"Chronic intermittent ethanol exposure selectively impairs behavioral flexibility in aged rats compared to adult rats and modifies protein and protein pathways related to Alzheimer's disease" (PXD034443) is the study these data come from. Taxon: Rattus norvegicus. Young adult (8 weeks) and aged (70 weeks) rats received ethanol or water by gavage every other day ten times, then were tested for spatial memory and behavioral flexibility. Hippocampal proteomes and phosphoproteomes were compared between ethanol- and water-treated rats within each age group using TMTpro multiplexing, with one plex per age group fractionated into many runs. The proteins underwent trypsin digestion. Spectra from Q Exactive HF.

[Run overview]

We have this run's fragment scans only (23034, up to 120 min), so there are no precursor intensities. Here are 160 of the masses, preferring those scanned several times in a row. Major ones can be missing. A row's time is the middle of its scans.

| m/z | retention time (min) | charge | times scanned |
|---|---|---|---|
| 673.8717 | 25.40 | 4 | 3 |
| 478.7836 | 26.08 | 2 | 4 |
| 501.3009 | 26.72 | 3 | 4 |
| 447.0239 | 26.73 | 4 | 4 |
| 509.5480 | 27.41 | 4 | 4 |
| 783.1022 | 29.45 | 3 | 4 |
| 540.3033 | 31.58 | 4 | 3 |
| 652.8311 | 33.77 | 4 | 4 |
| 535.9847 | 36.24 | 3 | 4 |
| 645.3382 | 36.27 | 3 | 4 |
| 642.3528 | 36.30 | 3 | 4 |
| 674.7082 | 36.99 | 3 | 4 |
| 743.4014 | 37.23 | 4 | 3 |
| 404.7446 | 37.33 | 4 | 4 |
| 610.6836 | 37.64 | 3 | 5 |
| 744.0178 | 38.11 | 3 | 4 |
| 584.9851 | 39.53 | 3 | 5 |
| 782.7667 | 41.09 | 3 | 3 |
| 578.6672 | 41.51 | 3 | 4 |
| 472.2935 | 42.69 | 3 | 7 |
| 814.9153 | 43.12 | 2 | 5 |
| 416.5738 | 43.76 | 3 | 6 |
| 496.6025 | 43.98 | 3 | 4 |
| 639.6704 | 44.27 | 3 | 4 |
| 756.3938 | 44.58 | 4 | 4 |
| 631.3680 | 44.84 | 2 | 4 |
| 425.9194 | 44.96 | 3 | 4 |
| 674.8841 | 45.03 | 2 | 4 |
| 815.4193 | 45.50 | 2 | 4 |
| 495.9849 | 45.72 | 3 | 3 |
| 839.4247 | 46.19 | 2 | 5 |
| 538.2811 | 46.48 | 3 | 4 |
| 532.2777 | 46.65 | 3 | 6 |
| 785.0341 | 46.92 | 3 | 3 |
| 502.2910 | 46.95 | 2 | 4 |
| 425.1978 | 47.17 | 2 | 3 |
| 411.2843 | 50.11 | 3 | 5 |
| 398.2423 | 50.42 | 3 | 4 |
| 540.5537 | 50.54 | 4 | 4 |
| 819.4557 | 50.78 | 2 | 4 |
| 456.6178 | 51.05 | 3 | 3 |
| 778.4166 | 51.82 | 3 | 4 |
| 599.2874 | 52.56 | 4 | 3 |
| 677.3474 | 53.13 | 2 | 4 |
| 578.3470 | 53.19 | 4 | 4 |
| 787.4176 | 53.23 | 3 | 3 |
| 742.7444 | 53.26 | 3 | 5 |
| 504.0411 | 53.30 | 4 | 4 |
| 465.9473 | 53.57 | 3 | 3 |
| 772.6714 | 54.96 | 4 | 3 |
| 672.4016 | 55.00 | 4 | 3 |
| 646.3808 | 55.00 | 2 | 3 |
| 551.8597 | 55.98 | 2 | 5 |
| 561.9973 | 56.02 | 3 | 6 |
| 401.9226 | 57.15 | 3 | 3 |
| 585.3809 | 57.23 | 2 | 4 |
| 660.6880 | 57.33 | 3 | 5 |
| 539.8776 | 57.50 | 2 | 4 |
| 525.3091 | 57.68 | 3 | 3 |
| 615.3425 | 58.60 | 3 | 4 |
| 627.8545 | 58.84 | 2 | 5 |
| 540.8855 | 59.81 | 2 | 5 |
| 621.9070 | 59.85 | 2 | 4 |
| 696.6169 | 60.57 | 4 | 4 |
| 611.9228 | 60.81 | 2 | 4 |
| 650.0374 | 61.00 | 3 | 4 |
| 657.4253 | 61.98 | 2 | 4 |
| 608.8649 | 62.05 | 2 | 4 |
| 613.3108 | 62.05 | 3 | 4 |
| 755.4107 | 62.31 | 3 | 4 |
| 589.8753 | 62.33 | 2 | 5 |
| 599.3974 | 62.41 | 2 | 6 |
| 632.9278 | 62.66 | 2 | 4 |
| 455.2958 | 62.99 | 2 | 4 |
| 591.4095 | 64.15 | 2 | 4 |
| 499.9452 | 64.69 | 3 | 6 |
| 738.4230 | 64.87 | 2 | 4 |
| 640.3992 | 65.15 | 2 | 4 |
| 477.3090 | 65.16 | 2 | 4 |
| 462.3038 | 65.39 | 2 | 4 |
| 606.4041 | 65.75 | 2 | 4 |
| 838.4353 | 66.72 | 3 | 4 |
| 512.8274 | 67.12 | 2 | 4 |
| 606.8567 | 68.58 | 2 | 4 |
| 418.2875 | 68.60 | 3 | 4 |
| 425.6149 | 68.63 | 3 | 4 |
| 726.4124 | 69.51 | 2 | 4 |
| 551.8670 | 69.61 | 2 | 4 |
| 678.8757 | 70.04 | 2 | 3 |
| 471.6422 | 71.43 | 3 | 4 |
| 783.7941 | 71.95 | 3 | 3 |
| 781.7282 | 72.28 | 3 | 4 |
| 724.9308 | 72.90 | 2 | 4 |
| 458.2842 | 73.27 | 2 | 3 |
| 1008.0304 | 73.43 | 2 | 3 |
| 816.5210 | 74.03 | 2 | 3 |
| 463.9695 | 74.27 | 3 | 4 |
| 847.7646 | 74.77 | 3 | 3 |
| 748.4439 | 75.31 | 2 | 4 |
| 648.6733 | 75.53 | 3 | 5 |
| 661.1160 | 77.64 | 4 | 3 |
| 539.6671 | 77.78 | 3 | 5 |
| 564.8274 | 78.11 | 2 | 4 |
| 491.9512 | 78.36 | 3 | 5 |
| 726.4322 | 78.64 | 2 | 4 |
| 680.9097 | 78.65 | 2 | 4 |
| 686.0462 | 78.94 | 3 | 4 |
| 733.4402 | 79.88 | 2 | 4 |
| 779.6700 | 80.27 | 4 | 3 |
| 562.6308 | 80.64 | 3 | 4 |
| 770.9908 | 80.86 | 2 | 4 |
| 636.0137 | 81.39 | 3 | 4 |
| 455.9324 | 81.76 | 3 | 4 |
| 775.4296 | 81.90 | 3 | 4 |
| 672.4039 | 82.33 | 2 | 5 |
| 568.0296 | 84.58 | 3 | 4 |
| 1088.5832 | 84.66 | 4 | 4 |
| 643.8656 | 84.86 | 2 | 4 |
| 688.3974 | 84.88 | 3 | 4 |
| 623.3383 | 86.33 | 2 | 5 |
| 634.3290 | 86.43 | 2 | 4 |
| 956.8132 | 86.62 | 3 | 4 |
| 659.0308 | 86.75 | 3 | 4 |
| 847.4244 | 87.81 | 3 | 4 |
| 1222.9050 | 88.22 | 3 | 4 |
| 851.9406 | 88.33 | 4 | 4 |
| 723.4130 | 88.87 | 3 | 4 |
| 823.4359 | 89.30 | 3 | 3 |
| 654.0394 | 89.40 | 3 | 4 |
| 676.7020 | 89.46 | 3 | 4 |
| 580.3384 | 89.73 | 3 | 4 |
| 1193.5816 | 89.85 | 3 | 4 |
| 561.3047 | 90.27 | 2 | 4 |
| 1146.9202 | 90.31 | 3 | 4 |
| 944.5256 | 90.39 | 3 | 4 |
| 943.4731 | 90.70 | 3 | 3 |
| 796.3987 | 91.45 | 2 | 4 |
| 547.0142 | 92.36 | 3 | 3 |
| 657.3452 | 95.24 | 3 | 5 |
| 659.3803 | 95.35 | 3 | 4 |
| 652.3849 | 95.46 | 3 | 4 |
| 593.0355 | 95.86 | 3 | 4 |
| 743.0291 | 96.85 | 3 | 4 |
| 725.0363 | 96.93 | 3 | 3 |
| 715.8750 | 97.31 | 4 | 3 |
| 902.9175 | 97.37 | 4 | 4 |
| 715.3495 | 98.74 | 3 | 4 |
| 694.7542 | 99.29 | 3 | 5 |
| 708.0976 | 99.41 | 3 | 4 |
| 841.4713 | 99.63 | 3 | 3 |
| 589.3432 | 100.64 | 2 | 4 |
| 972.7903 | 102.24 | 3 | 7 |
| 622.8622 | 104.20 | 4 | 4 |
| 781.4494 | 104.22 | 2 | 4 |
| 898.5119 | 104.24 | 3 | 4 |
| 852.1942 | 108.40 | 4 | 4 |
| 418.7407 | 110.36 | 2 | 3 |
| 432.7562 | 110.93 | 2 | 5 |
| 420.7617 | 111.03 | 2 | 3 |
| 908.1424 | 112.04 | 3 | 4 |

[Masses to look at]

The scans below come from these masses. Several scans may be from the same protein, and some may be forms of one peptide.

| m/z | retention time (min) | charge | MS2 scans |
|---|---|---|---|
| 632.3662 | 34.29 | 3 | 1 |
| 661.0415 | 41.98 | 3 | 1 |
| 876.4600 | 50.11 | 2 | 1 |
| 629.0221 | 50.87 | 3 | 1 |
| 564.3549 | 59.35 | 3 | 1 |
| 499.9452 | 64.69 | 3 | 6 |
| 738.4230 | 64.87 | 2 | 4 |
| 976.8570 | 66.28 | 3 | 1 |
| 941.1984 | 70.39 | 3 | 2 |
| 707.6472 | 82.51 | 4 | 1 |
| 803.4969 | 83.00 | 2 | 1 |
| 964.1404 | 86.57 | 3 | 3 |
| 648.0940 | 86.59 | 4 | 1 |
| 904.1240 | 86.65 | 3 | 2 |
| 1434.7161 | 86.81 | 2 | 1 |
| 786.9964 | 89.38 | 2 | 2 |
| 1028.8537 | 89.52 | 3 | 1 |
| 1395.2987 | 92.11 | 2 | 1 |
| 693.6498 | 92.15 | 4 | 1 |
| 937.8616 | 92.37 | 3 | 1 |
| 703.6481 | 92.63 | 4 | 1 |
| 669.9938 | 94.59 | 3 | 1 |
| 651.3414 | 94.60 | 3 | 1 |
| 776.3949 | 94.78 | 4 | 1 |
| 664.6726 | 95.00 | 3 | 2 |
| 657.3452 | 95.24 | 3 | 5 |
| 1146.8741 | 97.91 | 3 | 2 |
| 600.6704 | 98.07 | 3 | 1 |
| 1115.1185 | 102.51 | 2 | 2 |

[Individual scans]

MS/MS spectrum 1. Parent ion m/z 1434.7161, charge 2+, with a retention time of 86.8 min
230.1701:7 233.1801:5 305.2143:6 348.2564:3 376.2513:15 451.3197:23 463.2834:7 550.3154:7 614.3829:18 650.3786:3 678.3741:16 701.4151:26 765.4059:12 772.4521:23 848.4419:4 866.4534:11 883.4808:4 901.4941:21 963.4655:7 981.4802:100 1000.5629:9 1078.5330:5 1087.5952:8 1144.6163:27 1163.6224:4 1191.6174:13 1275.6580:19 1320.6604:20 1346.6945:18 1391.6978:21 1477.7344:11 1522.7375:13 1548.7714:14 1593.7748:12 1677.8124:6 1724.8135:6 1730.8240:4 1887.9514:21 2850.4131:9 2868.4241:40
ID: (+304.21)-ASSQSTDPLEAMAMGSVEASYK(+304.21)
Confidence in the match: 99%
Source protein: Pyruvate kinase PKM (Pkm, P11980)
Matched peaks: 451.3197 y1 | 614.3829 y2 | 701.4151 y3 | 772.4521 y4 | 901.4941 y5 | 1000.5629 y6 | 1087.5952 y7 | 1144.6163 y8 | 1275.6580 y9 | 1346.6945 y10 | 1477.7344 y11 | 1548.7714 y12 | 1677.8124 y13 | 1887.9514 y15 | 376.2513 b1 | 463.2834 b2 | 550.3154 b3 | 678.3741 b4 | 765.4059 b5 | 866.4534 b6 | 981.4802 b7 | 1078.5330 b8 | 1191.6174 b9 | 1320.6604 b10 | 1391.6978 b11 | 1522.7375 b12 | 1593.7748 b13 | 1724.8135 b14 | 883.4808 y5-H2O | 848.4419 b6-H2O | 963.4655 b7-H2O | 348.2564 a1 | 650.3786 a4 | 1163.6224 a9 | 2868.4241 precursor | 305.2143 intact tag

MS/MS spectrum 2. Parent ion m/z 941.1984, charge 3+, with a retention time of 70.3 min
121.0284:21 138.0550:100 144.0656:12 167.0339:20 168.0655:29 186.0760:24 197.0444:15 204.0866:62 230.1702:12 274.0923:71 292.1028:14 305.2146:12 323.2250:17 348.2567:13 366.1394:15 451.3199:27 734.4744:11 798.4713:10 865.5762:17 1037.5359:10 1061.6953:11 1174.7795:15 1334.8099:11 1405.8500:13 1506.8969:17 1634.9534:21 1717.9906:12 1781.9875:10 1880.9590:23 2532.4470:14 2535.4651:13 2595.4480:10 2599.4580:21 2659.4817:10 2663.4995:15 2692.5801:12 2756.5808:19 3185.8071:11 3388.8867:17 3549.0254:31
ID: (+304.21)-AGK(+304.21)PVIC(+57.02)ATQM(+15.99)LESM(+15.99)IK(+304.21)
Confidence in the match: 99%
Source protein: Pyruvate kinase PKM (Pkm, P11980)
Matched peaks: 451.3199 y1 | 798.4713 y4 | 865.5762 b3 | 1061.6953 b5 | 1174.7795 b6 | 1334.8099 b7 | 1405.8500 b8 | 1506.8969 b9 | 1634.9534 b10 | 1781.9875 b11 | 734.4744 y4-CH4SO | 1717.9906 b11-CH4SO | 348.2567 a1 | 305.2146 intact tag

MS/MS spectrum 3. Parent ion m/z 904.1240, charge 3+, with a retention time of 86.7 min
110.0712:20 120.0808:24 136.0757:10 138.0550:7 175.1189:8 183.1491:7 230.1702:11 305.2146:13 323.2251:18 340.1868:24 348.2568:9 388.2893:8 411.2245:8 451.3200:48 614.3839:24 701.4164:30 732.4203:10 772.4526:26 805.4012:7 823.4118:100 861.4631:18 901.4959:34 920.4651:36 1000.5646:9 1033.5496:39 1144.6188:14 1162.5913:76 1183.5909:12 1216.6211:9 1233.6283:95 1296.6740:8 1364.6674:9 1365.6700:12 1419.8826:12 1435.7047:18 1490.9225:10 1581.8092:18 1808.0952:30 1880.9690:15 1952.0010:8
Compared with scan 1, this peptide measures about 158.07 Da lighter. The peaks in common include scan 1's y1, y2, y3, y4, y5, y6 and y8. Moved by the same mass: that scan's b7 to 823.4118 (b5 here), b8 to 920.4651 (b6 here), b9 to 1033.5496 (b7 here), b10 to 1162.5913 (b8 here), b11 to 1233.6283 (b9 here).
ID: (+304.21)-SQSTDPLEAMAMGSVEASYK(+304.21)
Confidence in the match: 99%
Source protein: Pyruvate kinase PKM (Pkm, P11980)
Matched peaks: 451.3200 y1 | 614.3839 y2 | 701.4164 y3 | 772.4526 y4 | 901.4959 y5 | 1000.5646 y6 | 1144.6188 y8 | 823.4118 b5 | 920.4651 b6 | 1033.5496 b7 | 1162.5913 b8 | 1233.6283 b9 | 1364.6674 b10 | 1435.7047 b11 | 805.4012 b5-H2O | 340.1868 internal-PLE | 411.2245 internal-PLEA | 136.0757 Y immonium | 305.2146 intact tag | 1365.6700 b10 M+1

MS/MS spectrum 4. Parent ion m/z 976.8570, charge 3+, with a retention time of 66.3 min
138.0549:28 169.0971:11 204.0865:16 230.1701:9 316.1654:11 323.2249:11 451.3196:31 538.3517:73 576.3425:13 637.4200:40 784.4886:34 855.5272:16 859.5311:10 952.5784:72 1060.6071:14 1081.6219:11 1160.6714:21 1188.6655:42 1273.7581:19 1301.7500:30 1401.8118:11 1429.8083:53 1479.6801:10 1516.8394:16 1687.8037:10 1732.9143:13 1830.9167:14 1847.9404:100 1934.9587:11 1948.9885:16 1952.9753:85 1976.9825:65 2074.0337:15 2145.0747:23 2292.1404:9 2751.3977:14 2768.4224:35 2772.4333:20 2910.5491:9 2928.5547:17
ID: (+304.21)-RN(+0.98)GLLSNQLQSSEDEPAFVSK(+304.21)
Confidence in the match: 98%
Source protein: A-type voltage-gated potassium channel KCND2 (Kcnd2, Q63881)
Matched peaks: 451.3196 y1 | 538.3517 y2 | 637.4200 y3 | 784.4886 y4 | 855.5272 y5 | 952.5784 y6 | 1081.6219 y7 | 576.3425 b2 | 859.5311 b5 | 1060.6071 b7 | 1188.6655 b8 | 1301.7500 b9 | 1429.8083 b10 | 1516.8394 b11 | 1732.9143 b13 | 1847.9404 b14 | 1976.9825 b15 | 2074.0337 b16 | 2145.0747 b17 | 2292.1404 b18 | 1830.9167 b14-NH3 | 1160.6714 a8 | 1273.7581 a9 | 1401.8118 a10 | 1948.9885 a15 | 2928.5547 precursor | 169.0971 internal-PA | 316.1654 internal-PAF

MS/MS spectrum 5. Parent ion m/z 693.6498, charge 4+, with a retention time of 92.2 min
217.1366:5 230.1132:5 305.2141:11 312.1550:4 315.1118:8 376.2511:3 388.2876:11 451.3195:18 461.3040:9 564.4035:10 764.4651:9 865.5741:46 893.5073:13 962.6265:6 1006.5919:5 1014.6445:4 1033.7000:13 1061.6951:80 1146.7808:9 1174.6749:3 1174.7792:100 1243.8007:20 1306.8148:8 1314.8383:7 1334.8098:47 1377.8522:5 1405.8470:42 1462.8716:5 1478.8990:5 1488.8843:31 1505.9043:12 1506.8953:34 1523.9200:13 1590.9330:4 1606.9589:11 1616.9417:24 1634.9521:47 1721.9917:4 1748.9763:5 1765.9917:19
Against scan 2, the neutral mass is about 50.00 Da lighter. The peaks in common include that scan's b3, b5, b6, b7, b8, b9, b10 and y1.
ID: (+304.21)-AGK(+304.21)PVIC(+57.02)ATQMLES(-18.01)MIK(+304.21)
Confidence in the match: 75%
Close rivals: (+304.21)-AGK(+304.21)PVIC(+57.02)ATQMLE(-18.01)SMIK(+304.21) (confidence 10%); other (confidence 15%)
Source protein: Pyruvate kinase PKM (Pkm, P11980)
Matched peaks for the leading candidate: 451.3195 y1 | 564.4035 y2 | 764.4651 y4 | 893.5073 y5 | 1006.5919 y6 | 376.2511 b1 | 865.5741 b3 | 962.6265 b4 | 1061.6951 b5 | 1174.7792 b6 | 1334.8098 b7 | 1405.8470 b8 | 1506.8953 b9 | 1634.9521 b10 | 1765.9917 b11 | 1488.8843 b9-H2O | 1616.9417 b10-H2O | 1748.9763 b11-NH3 | 1033.7000 a5 | 1146.7808 a6 | 1306.8148 a7 | 1377.8522 a8 | 1478.8990 a9 | 1606.9589 a10 | 230.1132 internal-TQ | 312.1550 internal-LES(-18.01) | 305.2141 intact tag

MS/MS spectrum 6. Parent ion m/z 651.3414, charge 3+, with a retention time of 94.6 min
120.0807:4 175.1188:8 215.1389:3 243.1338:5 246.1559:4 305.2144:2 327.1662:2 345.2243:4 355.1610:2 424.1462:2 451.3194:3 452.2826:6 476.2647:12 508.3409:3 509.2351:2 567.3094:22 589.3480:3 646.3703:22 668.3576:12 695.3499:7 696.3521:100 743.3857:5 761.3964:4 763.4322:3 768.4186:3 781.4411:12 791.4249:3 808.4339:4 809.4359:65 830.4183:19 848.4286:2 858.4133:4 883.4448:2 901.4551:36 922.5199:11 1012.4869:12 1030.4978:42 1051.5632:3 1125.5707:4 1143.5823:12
ID: no reliable match

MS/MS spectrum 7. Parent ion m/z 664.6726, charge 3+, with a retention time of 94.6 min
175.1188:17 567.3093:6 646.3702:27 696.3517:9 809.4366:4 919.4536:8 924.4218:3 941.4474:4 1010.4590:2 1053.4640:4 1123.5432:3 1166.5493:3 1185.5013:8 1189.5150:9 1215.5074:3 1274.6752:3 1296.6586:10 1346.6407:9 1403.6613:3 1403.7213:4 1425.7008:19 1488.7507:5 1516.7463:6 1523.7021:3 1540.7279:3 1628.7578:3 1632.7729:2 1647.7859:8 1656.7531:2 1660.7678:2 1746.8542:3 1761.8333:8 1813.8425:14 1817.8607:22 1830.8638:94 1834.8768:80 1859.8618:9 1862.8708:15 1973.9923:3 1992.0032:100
ID: (+304.21)-FDEILEASDGIMVAR, carrying a sodium ion in place of a proton (+21.982 Da) at an undetermined site
Confidence in the match: 90%
Source protein: Pyruvate kinase PKM (Pkm, P11980)
Matched peaks: 175.1188 y1 | 646.3702 y6 | 1296.6586 y12 | 1425.7008 y13 | 1540.7279 y14 | 567.3093 b2 | 696.3517 b3 | 809.4366 b4 | 1346.6407 b9 | 1403.6613 b10 | 1516.7463 b11 | 1647.7859 b12 | 1746.8542 b13 | 1053.4640 y10-NH3 | 1166.5493 y11-NH3 | 1523.7021 y14-NH3 | 1488.7507 a11 | 1992.0032 precursor

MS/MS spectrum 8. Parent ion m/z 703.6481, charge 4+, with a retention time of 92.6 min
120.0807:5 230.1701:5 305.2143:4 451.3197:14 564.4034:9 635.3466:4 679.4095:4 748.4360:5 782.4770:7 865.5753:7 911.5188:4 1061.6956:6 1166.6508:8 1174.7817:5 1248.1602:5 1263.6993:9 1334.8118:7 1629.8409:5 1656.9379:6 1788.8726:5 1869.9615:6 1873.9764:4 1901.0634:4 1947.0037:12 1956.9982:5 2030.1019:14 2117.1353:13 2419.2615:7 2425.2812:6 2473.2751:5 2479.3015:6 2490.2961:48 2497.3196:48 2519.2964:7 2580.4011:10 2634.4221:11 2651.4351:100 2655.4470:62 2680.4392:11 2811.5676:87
ID: unknown

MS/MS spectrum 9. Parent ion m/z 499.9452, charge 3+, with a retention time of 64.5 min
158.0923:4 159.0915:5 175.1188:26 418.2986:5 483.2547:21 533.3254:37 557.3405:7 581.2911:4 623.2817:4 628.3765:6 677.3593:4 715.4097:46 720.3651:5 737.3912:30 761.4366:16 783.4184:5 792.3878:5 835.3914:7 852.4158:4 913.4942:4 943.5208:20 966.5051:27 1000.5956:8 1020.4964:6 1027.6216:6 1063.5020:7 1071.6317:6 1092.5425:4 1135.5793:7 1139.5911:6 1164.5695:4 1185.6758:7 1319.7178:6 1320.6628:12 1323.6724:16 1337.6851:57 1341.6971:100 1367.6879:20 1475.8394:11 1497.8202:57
ID: (+304.21)-LDIDSAPITAR plus a sodium ion in place of a proton (+21.982 Da), site not determined
Confidence in the match: 90%
Source protein: Pyruvate kinase PKM (Pkm, P11980)
Matched peaks: 175.1188 y1 | 557.3405 y5 | 628.3765 y6 | 715.4097 y7 | 852.4158 y8 | 483.2547 y9++ | 418.2986 b1 | 533.3254 b2 | 783.4184 b4 | 158.0923 y1-NH3 | 835.3914 y8-NH3 | 1063.5020 y10-NH3 | 1497.8202 precursor

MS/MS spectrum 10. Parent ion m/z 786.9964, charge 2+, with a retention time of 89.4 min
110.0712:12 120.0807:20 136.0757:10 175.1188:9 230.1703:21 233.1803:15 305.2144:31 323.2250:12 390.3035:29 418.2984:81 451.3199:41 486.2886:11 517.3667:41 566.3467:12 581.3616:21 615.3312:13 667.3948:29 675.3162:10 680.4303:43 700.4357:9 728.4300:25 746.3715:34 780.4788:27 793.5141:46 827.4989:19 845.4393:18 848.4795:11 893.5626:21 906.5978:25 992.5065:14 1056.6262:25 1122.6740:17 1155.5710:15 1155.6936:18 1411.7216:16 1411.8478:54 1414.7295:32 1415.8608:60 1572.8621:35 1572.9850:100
ID: (+304.21)-LVYLLTDK(+304.21)
Confidence in the match: 99%
Source protein: Probable phospholipid-transporting ATPase IIB (Atp9b, D4ABB8)
Matched peaks: 451.3199 y1 | 566.3467 y2 | 667.3948 y3 | 780.4788 y4 | 893.5626 y5 | 1056.6262 y6 | 1155.6936 y7 | 418.2984 b1 | 517.3667 b2 | 680.4303 b3 | 793.5141 b4 | 906.5978 b5 | 1122.6740 b7 | 390.3035 a1 | 1572.9850 precursor | 136.0757 Y immonium | 305.2144 intact tag

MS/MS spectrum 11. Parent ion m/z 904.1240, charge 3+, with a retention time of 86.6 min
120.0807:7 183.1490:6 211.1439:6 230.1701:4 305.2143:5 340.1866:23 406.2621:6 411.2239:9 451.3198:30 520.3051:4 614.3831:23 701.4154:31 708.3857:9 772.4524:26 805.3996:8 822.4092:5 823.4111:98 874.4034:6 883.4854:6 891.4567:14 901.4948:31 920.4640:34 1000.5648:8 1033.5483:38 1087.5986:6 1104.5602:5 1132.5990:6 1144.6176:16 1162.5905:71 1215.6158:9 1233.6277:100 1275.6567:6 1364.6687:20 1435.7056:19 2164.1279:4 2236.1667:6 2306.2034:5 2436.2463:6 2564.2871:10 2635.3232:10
The same precursor as scan 3 and at about the same time. The peaks in common include that scan's b11, y1, y2, y3, y4, y5, y6 and y8.
ID: (+304.21)-SQSTDPLEAMAMGSVEASYK(+304.21)
Confidence in the match: 99%
Source protein: Pyruvate kinase PKM (Pkm, P11980)
Matched peaks: 451.3198 y1 | 614.3831 y2 | 701.4154 y3 | 772.4524 y4 | 901.4948 y5 | 1000.5648 y6 | 1087.5986 y7 | 1144.6176 y8 | 1275.6567 y9 | 520.3051 b2 | 708.3857 b4 | 823.4111 b5 | 920.4640 b6 | 1033.5483 b7 | 1162.5905 b8 | 1233.6277 b9 | 1364.6687 b10 | 1435.7056 b11 | 883.4854 y5-H2O | 805.3996 b5-H2O | 1215.6158 b9-H2O | 183.1490 internal-PL-CO | 211.1439 internal-PL | 340.1866 internal-PLE | 411.2239 internal-PLEA | 305.2143 intact tag

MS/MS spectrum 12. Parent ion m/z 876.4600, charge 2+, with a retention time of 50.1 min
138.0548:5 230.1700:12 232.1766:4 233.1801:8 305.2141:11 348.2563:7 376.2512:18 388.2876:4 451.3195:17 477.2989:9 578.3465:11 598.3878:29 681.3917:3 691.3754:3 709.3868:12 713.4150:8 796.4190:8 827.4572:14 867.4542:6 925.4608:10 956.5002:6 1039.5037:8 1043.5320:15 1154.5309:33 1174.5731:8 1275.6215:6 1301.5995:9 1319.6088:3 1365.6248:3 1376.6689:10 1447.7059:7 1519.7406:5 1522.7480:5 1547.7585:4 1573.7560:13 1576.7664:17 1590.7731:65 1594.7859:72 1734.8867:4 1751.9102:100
ID: (+304.21)-ATTMSENDFK(+304.21)
Confidence in the match: 99%
Source protein: Junctional adhesion molecule B (Jam2, Q3MHC0)
Matched peaks: 451.3195 y1 | 598.3878 y2 | 713.4150 y3 | 827.4572 y4 | 956.5002 y5 | 1043.5320 y6 | 1174.5731 y7 | 1275.6215 y8 | 1376.6689 y9 | 376.2512 b1 | 477.2989 b2 | 578.3465 b3 | 709.3868 b4 | 796.4190 b5 | 925.4608 b6 | 1039.5037 b7 | 1154.5309 b8 | 1301.5995 b9 | 691.3754 b4-H2O | 348.2563 a1 | 681.3917 a4 | 867.4542 precursor-H2O++ | 1751.9102 precursor | 305.2141 intact tag

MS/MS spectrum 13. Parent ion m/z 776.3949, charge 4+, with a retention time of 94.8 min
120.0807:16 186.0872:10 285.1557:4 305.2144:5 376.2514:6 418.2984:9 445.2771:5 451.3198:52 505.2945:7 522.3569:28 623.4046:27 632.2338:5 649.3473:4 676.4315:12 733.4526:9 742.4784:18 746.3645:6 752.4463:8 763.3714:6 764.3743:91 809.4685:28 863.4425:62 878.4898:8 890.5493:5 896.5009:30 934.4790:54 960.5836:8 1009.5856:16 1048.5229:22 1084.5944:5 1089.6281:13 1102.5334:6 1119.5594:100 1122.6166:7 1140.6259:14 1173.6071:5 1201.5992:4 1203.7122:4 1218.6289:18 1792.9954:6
ID: (+304.21)-AEGSDVANAVLDGADC(+57.02)IMLSGETAK(+304.21)
Confidence in the match: 99%
Source protein: Pyruvate kinase PKM (Pkm, P11980)
Matched peaks: 451.3198 y1 | 522.3569 y2 | 623.4046 y3 | 752.4463 y4 | 809.4685 y5 | 896.5009 y6 | 1009.5856 y7 | 1140.6259 y8 | 376.2514 b1 | 505.2945 b2 | 649.3473 b4 | 764.3743 b5 | 863.4425 b6 | 934.4790 b7 | 1048.5229 b8 | 1119.5594 b9 | 1218.6289 b10 | 878.4898 y6-H2O | 1122.6166 y8-H2O | 746.3645 b5-H2O | 1102.5334 b9-NH3 | 1201.5992 b10-NH3 | 186.0872 internal-AN | 285.1557 internal-VAN | 305.2144 intact tag

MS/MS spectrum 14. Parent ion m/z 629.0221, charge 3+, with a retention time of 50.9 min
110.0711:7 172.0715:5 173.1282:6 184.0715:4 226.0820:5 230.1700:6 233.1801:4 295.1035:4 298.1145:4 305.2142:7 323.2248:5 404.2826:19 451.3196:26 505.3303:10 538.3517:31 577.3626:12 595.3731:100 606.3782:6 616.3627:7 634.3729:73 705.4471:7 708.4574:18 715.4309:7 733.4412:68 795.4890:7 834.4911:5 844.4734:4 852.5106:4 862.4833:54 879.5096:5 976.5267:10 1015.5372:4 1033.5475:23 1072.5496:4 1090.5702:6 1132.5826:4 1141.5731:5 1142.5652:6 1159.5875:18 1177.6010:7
ID: (+304.21)-VTEVENGGSLGSK(+304.21)
Confidence in the match: 99%
Source protein: Pyruvate kinase PKM (Pkm, P11980)
Matched peaks: 451.3196 y1 | 538.3517 y2 | 595.3731 y3 | 708.4574 y4 | 795.4890 y5 | 852.5106 y6 | 404.2826 b1 | 505.3303 b2 | 634.3729 b3 | 733.4412 b4 | 862.4833 b5 | 976.5267 b6 | 1033.5475 b7 | 1090.5702 b8 | 1177.6010 b9 | 577.3626 y3-H2O | 616.3627 b3-H2O | 715.4309 b4-H2O | 844.4734 b5-H2O | 1015.5372 b7-H2O | 1072.5496 b8-H2O | 1159.5875 b9-H2O | 606.3782 a3 | 705.4471 a4 | 834.4911 a5 | 172.0715 internal-NG | 305.2142 intact tag

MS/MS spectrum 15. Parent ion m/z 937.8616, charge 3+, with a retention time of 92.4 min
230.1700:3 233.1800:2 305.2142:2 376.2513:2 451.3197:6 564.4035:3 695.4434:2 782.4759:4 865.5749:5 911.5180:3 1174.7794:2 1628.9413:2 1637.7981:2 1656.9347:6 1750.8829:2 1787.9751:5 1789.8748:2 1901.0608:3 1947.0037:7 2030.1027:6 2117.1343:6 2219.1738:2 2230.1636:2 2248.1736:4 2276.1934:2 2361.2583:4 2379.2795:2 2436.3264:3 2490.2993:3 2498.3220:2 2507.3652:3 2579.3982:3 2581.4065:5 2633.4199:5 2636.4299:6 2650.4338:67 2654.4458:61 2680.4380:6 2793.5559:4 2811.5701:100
ID: unknown

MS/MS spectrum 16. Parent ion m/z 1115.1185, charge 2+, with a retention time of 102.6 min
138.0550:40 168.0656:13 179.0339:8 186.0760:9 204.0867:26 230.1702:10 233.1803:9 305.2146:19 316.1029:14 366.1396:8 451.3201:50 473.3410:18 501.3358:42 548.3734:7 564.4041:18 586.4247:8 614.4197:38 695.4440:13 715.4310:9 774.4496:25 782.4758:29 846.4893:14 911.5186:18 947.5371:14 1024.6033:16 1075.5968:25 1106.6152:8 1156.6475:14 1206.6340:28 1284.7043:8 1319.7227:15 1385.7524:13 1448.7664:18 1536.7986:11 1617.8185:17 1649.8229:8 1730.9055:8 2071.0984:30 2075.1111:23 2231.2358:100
ID: (+304.21)-PVIC(+57.02)ATQMLESMIK(+304.21)
Confidence in the match: 99%
Source protein: Pyruvate kinase PKM (Pkm, P11980)
Matched peaks: 451.3201 y1 | 564.4041 y2 | 695.4440 y3 | 782.4758 y4 | 911.5186 y5 | 1024.6033 y6 | 501.3358 b2 | 614.4197 b3 | 774.4496 b4 | 473.3410 a2 | 586.4247 a3 | 1106.6152 precursor-NH3++ | 305.2146 intact tag

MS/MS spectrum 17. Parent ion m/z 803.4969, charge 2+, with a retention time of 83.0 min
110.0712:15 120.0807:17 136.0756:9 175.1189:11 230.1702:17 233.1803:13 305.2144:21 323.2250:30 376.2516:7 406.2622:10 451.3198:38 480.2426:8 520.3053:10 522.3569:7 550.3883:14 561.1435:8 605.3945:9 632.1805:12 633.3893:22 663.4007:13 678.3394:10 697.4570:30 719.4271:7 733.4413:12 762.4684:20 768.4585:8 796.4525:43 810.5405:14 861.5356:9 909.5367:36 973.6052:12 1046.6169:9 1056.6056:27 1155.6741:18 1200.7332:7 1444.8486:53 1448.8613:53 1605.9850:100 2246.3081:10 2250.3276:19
ID: (+304.21)-TGGLYIFVK(+304.21)
Confidence in the match: 99%
Source protein: Synaptotagmin-like protein 5 (Sytl5, Q812E4)
Matched peaks: 451.3198 y1 | 550.3883 y2 | 697.4570 y3 | 810.5405 y4 | 973.6052 y5 | 1200.7332 y8 | 406.2622 b1 | 520.3053 b3 | 633.3893 b4 | 796.4525 b5 | 909.5367 b6 | 1056.6056 b7 | 1155.6741 b8 | 605.3945 a4 | 768.4585 a5 | 1605.9850 precursor | 120.0807 F immonium | 136.0756 Y immonium | 305.2144 intact tag

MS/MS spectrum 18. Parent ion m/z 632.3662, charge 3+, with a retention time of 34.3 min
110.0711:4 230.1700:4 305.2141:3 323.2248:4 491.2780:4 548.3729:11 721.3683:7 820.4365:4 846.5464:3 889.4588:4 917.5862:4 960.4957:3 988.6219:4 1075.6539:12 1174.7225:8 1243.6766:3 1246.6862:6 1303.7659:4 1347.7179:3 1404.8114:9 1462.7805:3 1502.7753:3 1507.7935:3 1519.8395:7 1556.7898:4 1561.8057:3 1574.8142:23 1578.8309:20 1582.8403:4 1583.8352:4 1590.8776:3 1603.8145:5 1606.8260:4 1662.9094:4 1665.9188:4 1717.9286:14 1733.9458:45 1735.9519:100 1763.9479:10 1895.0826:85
ID: (+304.21)-ADTEVSAAAARPK(+304.21)
Confidence in the match: 99%
Source protein: Melanoma-associated antigen D1 (Maged1, Q9ES73)
Matched peaks: 548.3729 y2 | 846.5464 y5 | 917.5862 y6 | 988.6219 y7 | 1075.6539 y8 | 1174.7225 y9 | 1303.7659 y10 | 1404.8114 y11 | 1519.8395 y12 | 491.2780 b2 | 721.3683 b4 | 820.4365 b5 | 1347.7179 b11 | 889.4588 b6-H2O | 960.4957 b7-H2O | 1895.0826 precursor | 305.2141 intact tag

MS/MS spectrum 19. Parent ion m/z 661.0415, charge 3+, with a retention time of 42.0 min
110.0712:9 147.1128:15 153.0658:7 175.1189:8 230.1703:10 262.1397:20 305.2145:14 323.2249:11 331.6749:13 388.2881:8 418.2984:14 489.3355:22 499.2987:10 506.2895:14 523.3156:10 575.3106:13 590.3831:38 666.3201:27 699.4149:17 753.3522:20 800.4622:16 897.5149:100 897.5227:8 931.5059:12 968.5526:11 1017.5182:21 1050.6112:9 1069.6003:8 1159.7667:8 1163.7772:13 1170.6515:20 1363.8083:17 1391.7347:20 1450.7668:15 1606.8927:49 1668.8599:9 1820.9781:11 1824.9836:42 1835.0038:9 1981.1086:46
ID: none found
Seems to contain ions of: (+304.21)-GSGC(+57.02)SC(+57.02)TAPTLSGPVAR [z=3] - 175.1189 y1 | 499.2987 y5 | 506.2895 b3 | 666.3201 b4 | 699.4149 y7 | 753.3522 b5 | 800.4622 y8 | 897.5149 y9 | 968.5526 y10 | 1069.6003 y11

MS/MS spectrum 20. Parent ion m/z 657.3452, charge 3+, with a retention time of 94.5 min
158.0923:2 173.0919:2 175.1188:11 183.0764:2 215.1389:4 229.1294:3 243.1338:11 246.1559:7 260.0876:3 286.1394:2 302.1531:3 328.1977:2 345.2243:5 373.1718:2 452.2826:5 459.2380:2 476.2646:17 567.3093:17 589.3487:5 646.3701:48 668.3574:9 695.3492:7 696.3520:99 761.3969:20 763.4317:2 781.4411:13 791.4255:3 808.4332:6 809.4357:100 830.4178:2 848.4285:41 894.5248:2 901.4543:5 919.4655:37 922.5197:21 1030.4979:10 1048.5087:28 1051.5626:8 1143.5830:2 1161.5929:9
Relative to scan 7, the neutral mass is about 21.98 Da lighter. The peaks in common include scan 7's b2, b3, b4, y1 and y6.
ID: (+304.21)-FDEILEASDGIMVAR
Confidence in the match: 99%
Source protein: Pyruvate kinase PKM (Pkm, P11980)
Matched peaks: 175.1188 y1 | 246.1559 y2 | 345.2243 y3 | 476.2646 y4 | 589.3487 y5 | 646.3701 y6 | 761.3969 y7 | 848.4285 y8 | 919.4655 y9 | 1048.5087 y10 | 1161.5929 y11 | 452.2826 b1 | 567.3093 b2 | 696.3520 b3 | 809.4357 b4 | 922.5197 b5 | 1051.5626 b6 | 158.0923 y1-NH3 | 229.1294 y2-NH3 | 328.1977 y3-NH3 | 459.2380 y4-NH3 | 830.4178 y8-H2O | 901.4543 y9-H2O | 1030.4979 y10-H2O | 1143.5830 y11-H2O | 791.4255 b4-H2O | 668.3574 a3 | 781.4411 a4 | 894.5248 a5 | 215.1389 internal-EI-CO | 243.1338 internal-EI | 260.0876 internal-SDG | 286.1394 internal-DGI | 302.1531 internal-GIM | 373.1718 internal-SDGI

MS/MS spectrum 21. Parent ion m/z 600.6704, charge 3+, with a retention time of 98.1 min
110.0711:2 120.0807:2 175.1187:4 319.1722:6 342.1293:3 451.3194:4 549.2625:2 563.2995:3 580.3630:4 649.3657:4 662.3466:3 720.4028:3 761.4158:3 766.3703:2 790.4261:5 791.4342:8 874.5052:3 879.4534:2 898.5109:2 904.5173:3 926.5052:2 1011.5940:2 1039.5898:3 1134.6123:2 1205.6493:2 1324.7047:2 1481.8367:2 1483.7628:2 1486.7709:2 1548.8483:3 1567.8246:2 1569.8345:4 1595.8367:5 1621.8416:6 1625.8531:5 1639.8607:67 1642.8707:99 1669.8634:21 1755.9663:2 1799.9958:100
ID: no confident match

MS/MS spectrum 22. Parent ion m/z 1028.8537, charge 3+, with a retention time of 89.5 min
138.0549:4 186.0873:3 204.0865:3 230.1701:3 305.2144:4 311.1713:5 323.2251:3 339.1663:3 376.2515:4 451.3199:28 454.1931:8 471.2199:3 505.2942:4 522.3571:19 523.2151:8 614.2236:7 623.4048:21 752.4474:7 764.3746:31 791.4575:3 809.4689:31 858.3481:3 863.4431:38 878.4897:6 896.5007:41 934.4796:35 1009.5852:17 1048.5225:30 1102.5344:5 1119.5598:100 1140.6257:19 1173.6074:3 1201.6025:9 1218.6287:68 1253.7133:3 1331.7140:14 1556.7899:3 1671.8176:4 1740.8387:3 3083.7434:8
Relative to scan 13, this peptide measures about 18.01 Da lighter. Recurring here: that scan's y1, y2, y3, y4, y5, y6, y7 and y8.
ID: (+304.21)-AEGSDVANAVLD(-18.01)GADC(+57.02)IMLSGETAK(+304.21)
Confidence in the match: 70%
Close rivals: (+304.21)-AEGSDVANAVLDGAD(-18.01)C(+57.02)IMLSGETAK(+304.21) (confidence 15%); other (confidence 15%)
Source protein: Pyruvate kinase PKM (Pkm, P11980)
Matched peaks for the leading candidate: 451.3199 y1 | 522.3571 y2 | 623.4048 y3 | 752.4474 y4 | 809.4689 y5 | 896.5007 y6 | 1009.5852 y7 | 1140.6257 y8 | 1253.7133 y9 | 376.2515 b1 | 505.2942 b2 | 764.3746 b5 | 863.4431 b6 | 934.4796 b7 | 1048.5225 b8 | 1119.5598 b9 | 1218.6287 b10 | 1331.7140 b11 | 1556.7899 b14 | 1671.8176 b15 | 791.4575 y5-H2O | 878.4897 y6-H2O | 1102.5344 b9-NH3 | 1201.6025 b10-NH3 | 186.0873 internal-AN | 339.1663 internal-LD(-18.01)GA | 305.2144 intact tag

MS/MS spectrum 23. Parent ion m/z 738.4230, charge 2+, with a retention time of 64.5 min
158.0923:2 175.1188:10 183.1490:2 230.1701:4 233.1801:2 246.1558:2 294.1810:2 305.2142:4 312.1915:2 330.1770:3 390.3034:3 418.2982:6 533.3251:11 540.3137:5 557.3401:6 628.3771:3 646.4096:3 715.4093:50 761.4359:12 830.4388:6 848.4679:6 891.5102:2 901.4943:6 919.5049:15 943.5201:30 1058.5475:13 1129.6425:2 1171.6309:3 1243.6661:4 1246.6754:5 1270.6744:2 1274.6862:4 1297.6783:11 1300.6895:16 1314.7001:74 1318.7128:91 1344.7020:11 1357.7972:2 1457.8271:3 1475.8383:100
Relative to scan 9, the neutral mass is about 21.98 Da lighter. Shared peaks include that scan's b1, b2, y1, y5, y6 and y7. Shifted by that mass: scan 9's b4 to 761.4359, y8 to 830.4388.
ID: (+304.21)-LDIDSAPITAR
Confidence in the match: 99%
Source protein: Pyruvate kinase PKM (Pkm, P11980)
Matched peaks: 175.1188 y1 | 246.1558 y2 | 557.3401 y5 | 628.3771 y6 | 715.4093 y7 | 830.4388 y8 | 943.5201 y9 | 1058.5475 y10 | 418.2982 b1 | 533.3251 b2 | 646.4096 b3 | 761.4359 b4 | 848.4679 b5 | 919.5049 b6 | 1129.6425 b8 | 158.0923 y1-NH3 | 330.1770 y3-NH3 | 540.3137 y5-NH3 | 901.4943 b6-H2O | 390.3034 a1 | 891.5102 a6 | 1475.8383 precursor | 294.1810 internal-PIT-H2O | 312.1915 internal-PIT | 305.2142 intact tag

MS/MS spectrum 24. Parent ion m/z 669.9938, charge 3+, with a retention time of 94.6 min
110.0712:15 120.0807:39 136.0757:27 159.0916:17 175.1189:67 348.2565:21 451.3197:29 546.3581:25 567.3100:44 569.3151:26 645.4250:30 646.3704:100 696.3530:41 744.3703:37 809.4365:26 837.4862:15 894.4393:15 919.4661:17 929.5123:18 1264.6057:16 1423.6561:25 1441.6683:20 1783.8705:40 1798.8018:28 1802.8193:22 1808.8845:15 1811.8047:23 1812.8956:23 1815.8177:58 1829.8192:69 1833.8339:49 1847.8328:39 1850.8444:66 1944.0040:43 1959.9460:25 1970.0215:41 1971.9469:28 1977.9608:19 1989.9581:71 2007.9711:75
ID: (+304.21)-FDEILEASDGIMVAR with a calcium ion in place of two protons (+37.947 Da) (unlocalised)
Confidence in the match: 40%
Close rivals: other (confidence 60%)
Source protein: Pyruvate kinase PKM (Pkm, P11980), if the peptide is right
Matched peaks: 175.1189 y1 | 646.3704 y6 | 919.4661 y9 | 1441.6683 y13 | 567.3100 b2 | 696.3530 b3 | 809.4365 b4 | 744.3703 y7-NH3 | 1423.6561 y13-H2O | 2007.9711 precursor | 120.0807 F immonium

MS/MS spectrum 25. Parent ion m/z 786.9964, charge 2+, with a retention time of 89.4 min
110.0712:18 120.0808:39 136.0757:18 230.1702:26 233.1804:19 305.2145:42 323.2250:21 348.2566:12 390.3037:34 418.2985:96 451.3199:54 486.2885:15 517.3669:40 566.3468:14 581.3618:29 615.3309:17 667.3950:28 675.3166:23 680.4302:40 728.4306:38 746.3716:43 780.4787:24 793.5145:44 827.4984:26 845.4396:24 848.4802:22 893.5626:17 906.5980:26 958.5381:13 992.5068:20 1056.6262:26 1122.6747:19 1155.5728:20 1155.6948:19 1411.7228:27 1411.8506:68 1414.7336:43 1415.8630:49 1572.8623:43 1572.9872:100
Same precursor as scan 10 and at about the same time. Recurring here: that scan's b7, y1, y2, y3, y4, y5, y6 and y7.
ID: (+304.21)-LVYLLTDK(+304.21)
Confidence in the match: 99%
Source protein: Probable phospholipid-transporting ATPase IIB (Atp9b, D4ABB8)
Matched peaks: 451.3199 y1 | 566.3468 y2 | 667.3950 y3 | 780.4787 y4 | 893.5626 y5 | 1056.6262 y6 | 1155.6948 y7 | 418.2985 b1 | 517.3669 b2 | 680.4302 b3 | 793.5145 b4 | 906.5980 b5 | 1122.6747 b7 | 390.3037 a1 | 1572.9872 precursor | 136.0757 Y immonium | 305.2145 intact tag

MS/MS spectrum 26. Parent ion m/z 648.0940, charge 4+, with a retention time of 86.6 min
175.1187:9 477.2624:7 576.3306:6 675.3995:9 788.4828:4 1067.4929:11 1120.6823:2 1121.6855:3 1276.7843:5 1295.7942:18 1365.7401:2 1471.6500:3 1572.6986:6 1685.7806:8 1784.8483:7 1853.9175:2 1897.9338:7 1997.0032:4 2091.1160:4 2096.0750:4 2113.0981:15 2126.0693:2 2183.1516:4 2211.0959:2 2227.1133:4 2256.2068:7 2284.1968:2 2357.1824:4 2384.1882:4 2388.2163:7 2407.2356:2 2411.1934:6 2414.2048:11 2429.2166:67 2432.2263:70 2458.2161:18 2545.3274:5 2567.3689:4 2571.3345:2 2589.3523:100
ID: no confident match

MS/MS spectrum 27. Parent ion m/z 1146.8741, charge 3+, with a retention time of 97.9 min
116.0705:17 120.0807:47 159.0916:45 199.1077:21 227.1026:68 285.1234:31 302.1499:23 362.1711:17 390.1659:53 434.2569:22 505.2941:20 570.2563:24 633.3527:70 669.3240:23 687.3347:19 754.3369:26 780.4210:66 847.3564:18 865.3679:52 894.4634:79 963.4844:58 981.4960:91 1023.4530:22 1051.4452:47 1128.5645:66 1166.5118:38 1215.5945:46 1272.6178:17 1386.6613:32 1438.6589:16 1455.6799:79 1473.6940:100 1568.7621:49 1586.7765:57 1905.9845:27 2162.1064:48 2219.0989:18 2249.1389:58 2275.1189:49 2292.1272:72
ID: (+304.21)-EAQFNSFSGNSLPEYPTVPSYSTSGGQWP
Confidence in the match: 99%
Source protein: Secretory carrier-associated membrane protein (Scamp4, A0ABZ3NNB9)
Matched peaks: 116.0705 y1 | 302.1499 y2 | 1166.5118 y11 | 434.2569 b1 | 505.2941 b2 | 633.3527 b3 | 780.4210 b4 | 894.4634 b5 | 981.4960 b6 | 1128.5645 b7 | 1215.5945 b8 | 1272.6178 b9 | 1386.6613 b10 | 1473.6940 b11 | 1586.7765 b12 | 1051.4452 y10-H2O | 963.4844 b6-H2O | 1455.6799 b11-H2O | 1568.7621 b12-H2O | 199.1077 internal-PT | 227.1026 internal-PE | 362.1711 internal-YPT | 390.1659 internal-PEY | 687.3347 internal-PEYPTV | 120.0807 F immonium | 159.0916 W immonium

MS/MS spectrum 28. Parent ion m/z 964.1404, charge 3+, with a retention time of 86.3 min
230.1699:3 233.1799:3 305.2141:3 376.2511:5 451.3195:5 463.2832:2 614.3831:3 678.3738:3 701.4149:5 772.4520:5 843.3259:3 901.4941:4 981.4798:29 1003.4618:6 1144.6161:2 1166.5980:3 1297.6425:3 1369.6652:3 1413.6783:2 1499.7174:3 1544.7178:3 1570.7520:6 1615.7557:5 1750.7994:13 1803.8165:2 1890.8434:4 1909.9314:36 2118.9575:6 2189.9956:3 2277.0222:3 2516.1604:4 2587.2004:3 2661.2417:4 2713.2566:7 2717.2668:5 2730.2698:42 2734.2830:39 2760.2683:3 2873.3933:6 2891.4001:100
Compared with scan 1, this peptide measures about 21.98 Da heavier. Recurring here: scan 1's b4, b7, y1, y2, y3, y4, y5 and y8. Moved by the same mass: that scan's b11 to 1413.6783, b12 to 1544.7178, b13 to 1615.7557, y15 to 1909.9314.
ID: (+304.21)-ASSQSTDPLEAMAMGSVEASYK(+304.21), carrying a sodium ion in place of a proton (+21.982 Da) at an undetermined site
Confidence in the match: 90%
Source protein: Pyruvate kinase PKM (Pkm, P11980)
Matched peaks: 451.3195 y1 | 614.3831 y2 | 701.4149 y3 | 772.4520 y4 | 901.4941 y5 | 1144.6161 y8 | 1909.9314 y15 | 376.2511 b1 | 463.2832 b2 | 678.3738 b4 | 981.4798 b7 | 1413.6783 b11 | 1544.7178 b12 | 1615.7557 b13 | 1803.8165 b15 | 1890.8434 b16 | 2118.9575 b18 | 2189.9956 b19 | 2277.0222 b20 | 305.2141 intact tag

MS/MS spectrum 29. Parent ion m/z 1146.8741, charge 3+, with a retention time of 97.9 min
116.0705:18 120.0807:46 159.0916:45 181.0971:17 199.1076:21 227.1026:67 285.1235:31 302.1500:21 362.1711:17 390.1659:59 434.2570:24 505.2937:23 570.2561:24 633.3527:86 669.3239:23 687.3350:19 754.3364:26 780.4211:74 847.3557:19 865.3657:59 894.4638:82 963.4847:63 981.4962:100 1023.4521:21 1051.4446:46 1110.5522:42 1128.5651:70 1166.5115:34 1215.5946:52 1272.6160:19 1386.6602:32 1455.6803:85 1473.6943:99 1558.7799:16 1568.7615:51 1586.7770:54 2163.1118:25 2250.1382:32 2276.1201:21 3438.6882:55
Same precursor as scan 27 and at about the same time. Recurring here: that scan's b8, b9, b10, b11, b12, y1, y2 and y11.
ID: (+304.21)-EAQFNSFSGNSLPEYPTVPSYSTSGGQWP
Confidence in the match: 99%
Source protein: Secretory carrier-associated membrane protein (Scamp4, A0ABZ3NNB9)
Matched peaks: 116.0705 y1 | 302.1500 y2 | 1166.5115 y11 | 434.2570 b1 | 505.2937 b2 | 633.3527 b3 | 780.4211 b4 | 894.4638 b5 | 981.4962 b6 | 1128.5651 b7 | 1215.5946 b8 | 1272.6160 b9 | 1386.6602 b10 | 1473.6943 b11 | 1586.7770 b12 | 1051.4446 y10-H2O | 963.4847 b6-H2O | 1110.5522 b7-H2O | 1455.6803 b11-H2O | 1568.7615 b12-H2O | 1558.7799 a12 | 181.0971 internal-PT-H2O | 199.1076 internal-PT | 227.1026 internal-PE | 362.1711 internal-YPT | 390.1659 internal-PEY | 687.3350 internal-PEYPTV | 120.0807 F immonium | 159.0916 W immonium

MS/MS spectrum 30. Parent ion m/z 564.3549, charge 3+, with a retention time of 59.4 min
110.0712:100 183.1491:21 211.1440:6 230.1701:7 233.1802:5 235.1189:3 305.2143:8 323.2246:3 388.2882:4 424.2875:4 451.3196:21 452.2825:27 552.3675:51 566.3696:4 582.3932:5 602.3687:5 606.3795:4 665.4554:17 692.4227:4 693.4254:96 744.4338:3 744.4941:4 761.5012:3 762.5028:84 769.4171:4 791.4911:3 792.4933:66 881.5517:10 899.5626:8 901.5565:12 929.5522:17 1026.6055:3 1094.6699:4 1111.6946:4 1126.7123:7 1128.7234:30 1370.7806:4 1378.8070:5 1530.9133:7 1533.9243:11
ID: (+304.21)-FIQVHPITK(+304.21)
Confidence in the match: 99%
Source protein: RNA-binding protein 12 (Rbm12, A0A9K3Y8G9)
Matched peaks: 451.3196 y1 | 552.3675 y2 | 665.4554 y3 | 762.5028 y4 | 899.5626 y5 | 452.2825 b1 | 693.4254 b3 | 792.4933 b4 | 929.5522 b5 | 1026.6055 b6 | 744.4941 y4-H2O | 881.5517 y5-H2O | 424.2875 a1 | 901.5565 a5 | 183.1491 internal-PI-CO | 211.1440 internal-PI | 235.1189 internal-HP | 110.0712 H immonium | 305.2143 intact tag

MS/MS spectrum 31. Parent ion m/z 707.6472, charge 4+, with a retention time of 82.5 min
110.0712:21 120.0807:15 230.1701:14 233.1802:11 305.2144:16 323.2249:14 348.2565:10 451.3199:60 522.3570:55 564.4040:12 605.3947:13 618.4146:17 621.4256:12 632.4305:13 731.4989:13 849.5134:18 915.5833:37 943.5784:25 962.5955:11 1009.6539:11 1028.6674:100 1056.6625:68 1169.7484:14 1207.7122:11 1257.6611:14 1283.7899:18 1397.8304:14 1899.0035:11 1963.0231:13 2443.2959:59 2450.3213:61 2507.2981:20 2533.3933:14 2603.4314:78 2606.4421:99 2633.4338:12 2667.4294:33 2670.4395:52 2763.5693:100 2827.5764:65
ID: (+304.21)-AGK(+304.21)PVIC(+57.02)ATQMLESM(+15.99)IK(+304.21) plus a sodium ion in place of a proton (+21.982 Da), site not determined
Confidence in the match: 25%
Close rivals: (+304.21)-AGK(+304.21)PVIC(+57.02)ATQM(+15.99)LESMIK(+304.21), carrying a sodium ion in place of a proton (+21.982 Da) at an undetermined site (confidence 15%); other (confidence 60%)
Source protein: Pyruvate kinase PKM (Pkm, P11980), if the peptide is right
Matched peaks for the leading candidate: 451.3199 y1 | 564.4040 y2 | 1963.0231 y14 | 1899.0035 y14-CH4SO | 348.2565 a1 | 2827.5764 precursor | 305.2144 intact tag

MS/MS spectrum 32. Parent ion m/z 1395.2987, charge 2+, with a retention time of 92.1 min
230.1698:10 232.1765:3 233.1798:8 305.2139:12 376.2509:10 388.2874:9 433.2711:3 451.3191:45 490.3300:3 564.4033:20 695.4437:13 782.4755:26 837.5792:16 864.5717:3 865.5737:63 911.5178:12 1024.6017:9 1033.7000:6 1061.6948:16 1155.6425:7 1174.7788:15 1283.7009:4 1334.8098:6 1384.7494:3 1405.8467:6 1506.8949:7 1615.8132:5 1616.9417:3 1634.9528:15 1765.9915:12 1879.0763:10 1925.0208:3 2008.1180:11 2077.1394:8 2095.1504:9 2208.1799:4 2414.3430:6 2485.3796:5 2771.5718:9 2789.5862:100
Compared with scan 2, this peptide measures about 31.99 Da lighter. Shared peaks include that scan's b3, b5, b6, b7, b8, b9, b10 and y1.
ID: (+304.21)-AGK(+304.21)PVIC(+57.02)ATQMLESMIK(+304.21)
Confidence in the match: 99%
Source protein: Pyruvate kinase PKM (Pkm, P11980)
Matched peaks: 451.3191 y1 | 564.4033 y2 | 695.4437 y3 | 782.4755 y4 | 911.5178 y5 | 1024.6017 y6 | 1155.6425 y7 | 1283.7009 y8 | 1384.7494 y9 | 1615.8132 y11 | 1925.0208 y14 | 2414.3430 y16 | 376.2509 b1 | 433.2711 b2 | 865.5737 b3 | 1061.6948 b5 | 1174.7788 b6 | 1334.8098 b7 | 1405.8467 b8 | 1506.8949 b9 | 1634.9528 b10 | 1765.9915 b11 | 1879.0763 b12 | 2008.1180 b13 | 2095.1504 b14 | 1616.9417 b10-H2O | 2077.1394 b14-H2O | 2208.1799 b15-H2O | 837.5792 a3 | 1033.7000 a5 | 2789.5862 precursor | 490.3300 internal-GK(+304.21) | 305.2139 intact tag

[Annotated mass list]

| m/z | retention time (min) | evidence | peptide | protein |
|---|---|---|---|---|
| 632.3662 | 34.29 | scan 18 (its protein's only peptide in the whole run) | (+304.21)-ADTEVSAAAARPK(+304.21) | Maged1 (rests on one peptide) |
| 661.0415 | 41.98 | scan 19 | no label | - |
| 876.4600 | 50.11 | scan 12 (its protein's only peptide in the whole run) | (+304.21)-ATTMSENDFK(+304.21) | Jam2 (rests on one peptide) |
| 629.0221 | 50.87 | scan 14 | (+304.21)-VTEVENGGSLGSK(+304.21) | Pkm |
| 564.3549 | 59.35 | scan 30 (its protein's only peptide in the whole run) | (+304.21)-FIQVHPITK(+304.21) | Rbm12 (rests on one peptide) |
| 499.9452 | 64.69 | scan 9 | (+304.21)-LDIDSAPITAR and a sodium ion in place of a proton (+21.982 Da), position not fixed by the fragments | Pkm |
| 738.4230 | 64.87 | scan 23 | (+304.21)-LDIDSAPITAR | Pkm |
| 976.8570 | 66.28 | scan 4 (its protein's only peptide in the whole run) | (+304.21)-RN(+0.98)GLLSNQLQSSEDEPAFVSK(+304.21) | Kcnd2 (rests on one peptide) |
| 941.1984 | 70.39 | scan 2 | (+304.21)-AGK(+304.21)PVIC(+57.02)ATQM(+15.99)LESM(+15.99)IK(+304.21) | Pkm |
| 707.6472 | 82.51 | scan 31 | (+304.21)-AGK(+304.21)PVIC(+57.02)ATQMLESM(+15.99)IK(+304.21) + a sodium ion in place of a proton (+21.982 Da) (site open) (only a guess) | Pkm, if the peptide is right |
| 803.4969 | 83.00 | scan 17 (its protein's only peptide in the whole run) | (+304.21)-TGGLYIFVK(+304.21) | Sytl5 (rests on one peptide) |
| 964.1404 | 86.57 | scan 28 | (+304.21)-ASSQSTDPLEAMAMGSVEASYK(+304.21) plus a sodium ion in place of a proton (+21.982 Da), site not determined | Pkm |
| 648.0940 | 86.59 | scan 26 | no label | - |
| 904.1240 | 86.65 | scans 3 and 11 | (+304.21)-SQSTDPLEAMAMGSVEASYK(+304.21) | Pkm |
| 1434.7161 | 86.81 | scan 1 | (+304.21)-ASSQSTDPLEAMAMGSVEASYK(+304.21) | Pkm |
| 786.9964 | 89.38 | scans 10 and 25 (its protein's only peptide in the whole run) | (+304.21)-LVYLLTDK(+304.21) | Atp9b (rests on one peptide) |
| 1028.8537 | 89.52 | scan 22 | (+304.21)-AEGSDVANAVLD(-18.01)GADC(+57.02)IMLSGETAK(+304.21) (site uncertain) | Pkm |
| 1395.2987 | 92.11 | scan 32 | (+304.21)-AGK(+304.21)PVIC(+57.02)ATQMLESMIK(+304.21) | Pkm |
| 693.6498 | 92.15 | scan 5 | (+304.21)-AGK(+304.21)PVIC(+57.02)ATQMLES(-18.01)MIK(+304.21) (site uncertain) | Pkm |
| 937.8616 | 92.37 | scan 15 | no label | - |
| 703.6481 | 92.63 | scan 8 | no label | - |
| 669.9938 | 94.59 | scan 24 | (+304.21)-FDEILEASDGIMVAR and a calcium ion in place of two protons (+37.947 Da), position not fixed by the fragments (only a guess) | Pkm, if the peptide is right |
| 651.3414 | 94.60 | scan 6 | no label | - |
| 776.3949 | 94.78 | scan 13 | (+304.21)-AEGSDVANAVLDGADC(+57.02)IMLSGETAK(+304.21) | Pkm |
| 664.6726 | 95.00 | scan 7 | (+304.21)-FDEILEASDGIMVAR, carrying a sodium ion in place of a proton (+21.982 Da) at an undetermined site | Pkm |
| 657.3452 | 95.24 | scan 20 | (+304.21)-FDEILEASDGIMVAR | Pkm |
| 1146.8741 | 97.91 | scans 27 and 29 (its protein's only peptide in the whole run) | (+304.21)-EAQFNSFSGNSLPEYPTVPSYSTSGGQWP | Scamp4 (rests on one peptide) |
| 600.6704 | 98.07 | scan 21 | no label | - |
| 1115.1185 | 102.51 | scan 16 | (+304.21)-PVIC(+57.02)ATQMLESMIK(+304.21) | Pkm |

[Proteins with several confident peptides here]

- Scans 1, 2, 3, 5, 7, 9, 11, 13, 14, 16, 20, 22, 23, 28 and 32: 8 peptides of Pyruvate kinase PKM (Pkm, P11980). These scans cover residues 33-43, 194-206, 280-294, 320-336, 343-367 and 401-422 of its 531 residues. Scans 24 and 31 may belong here too.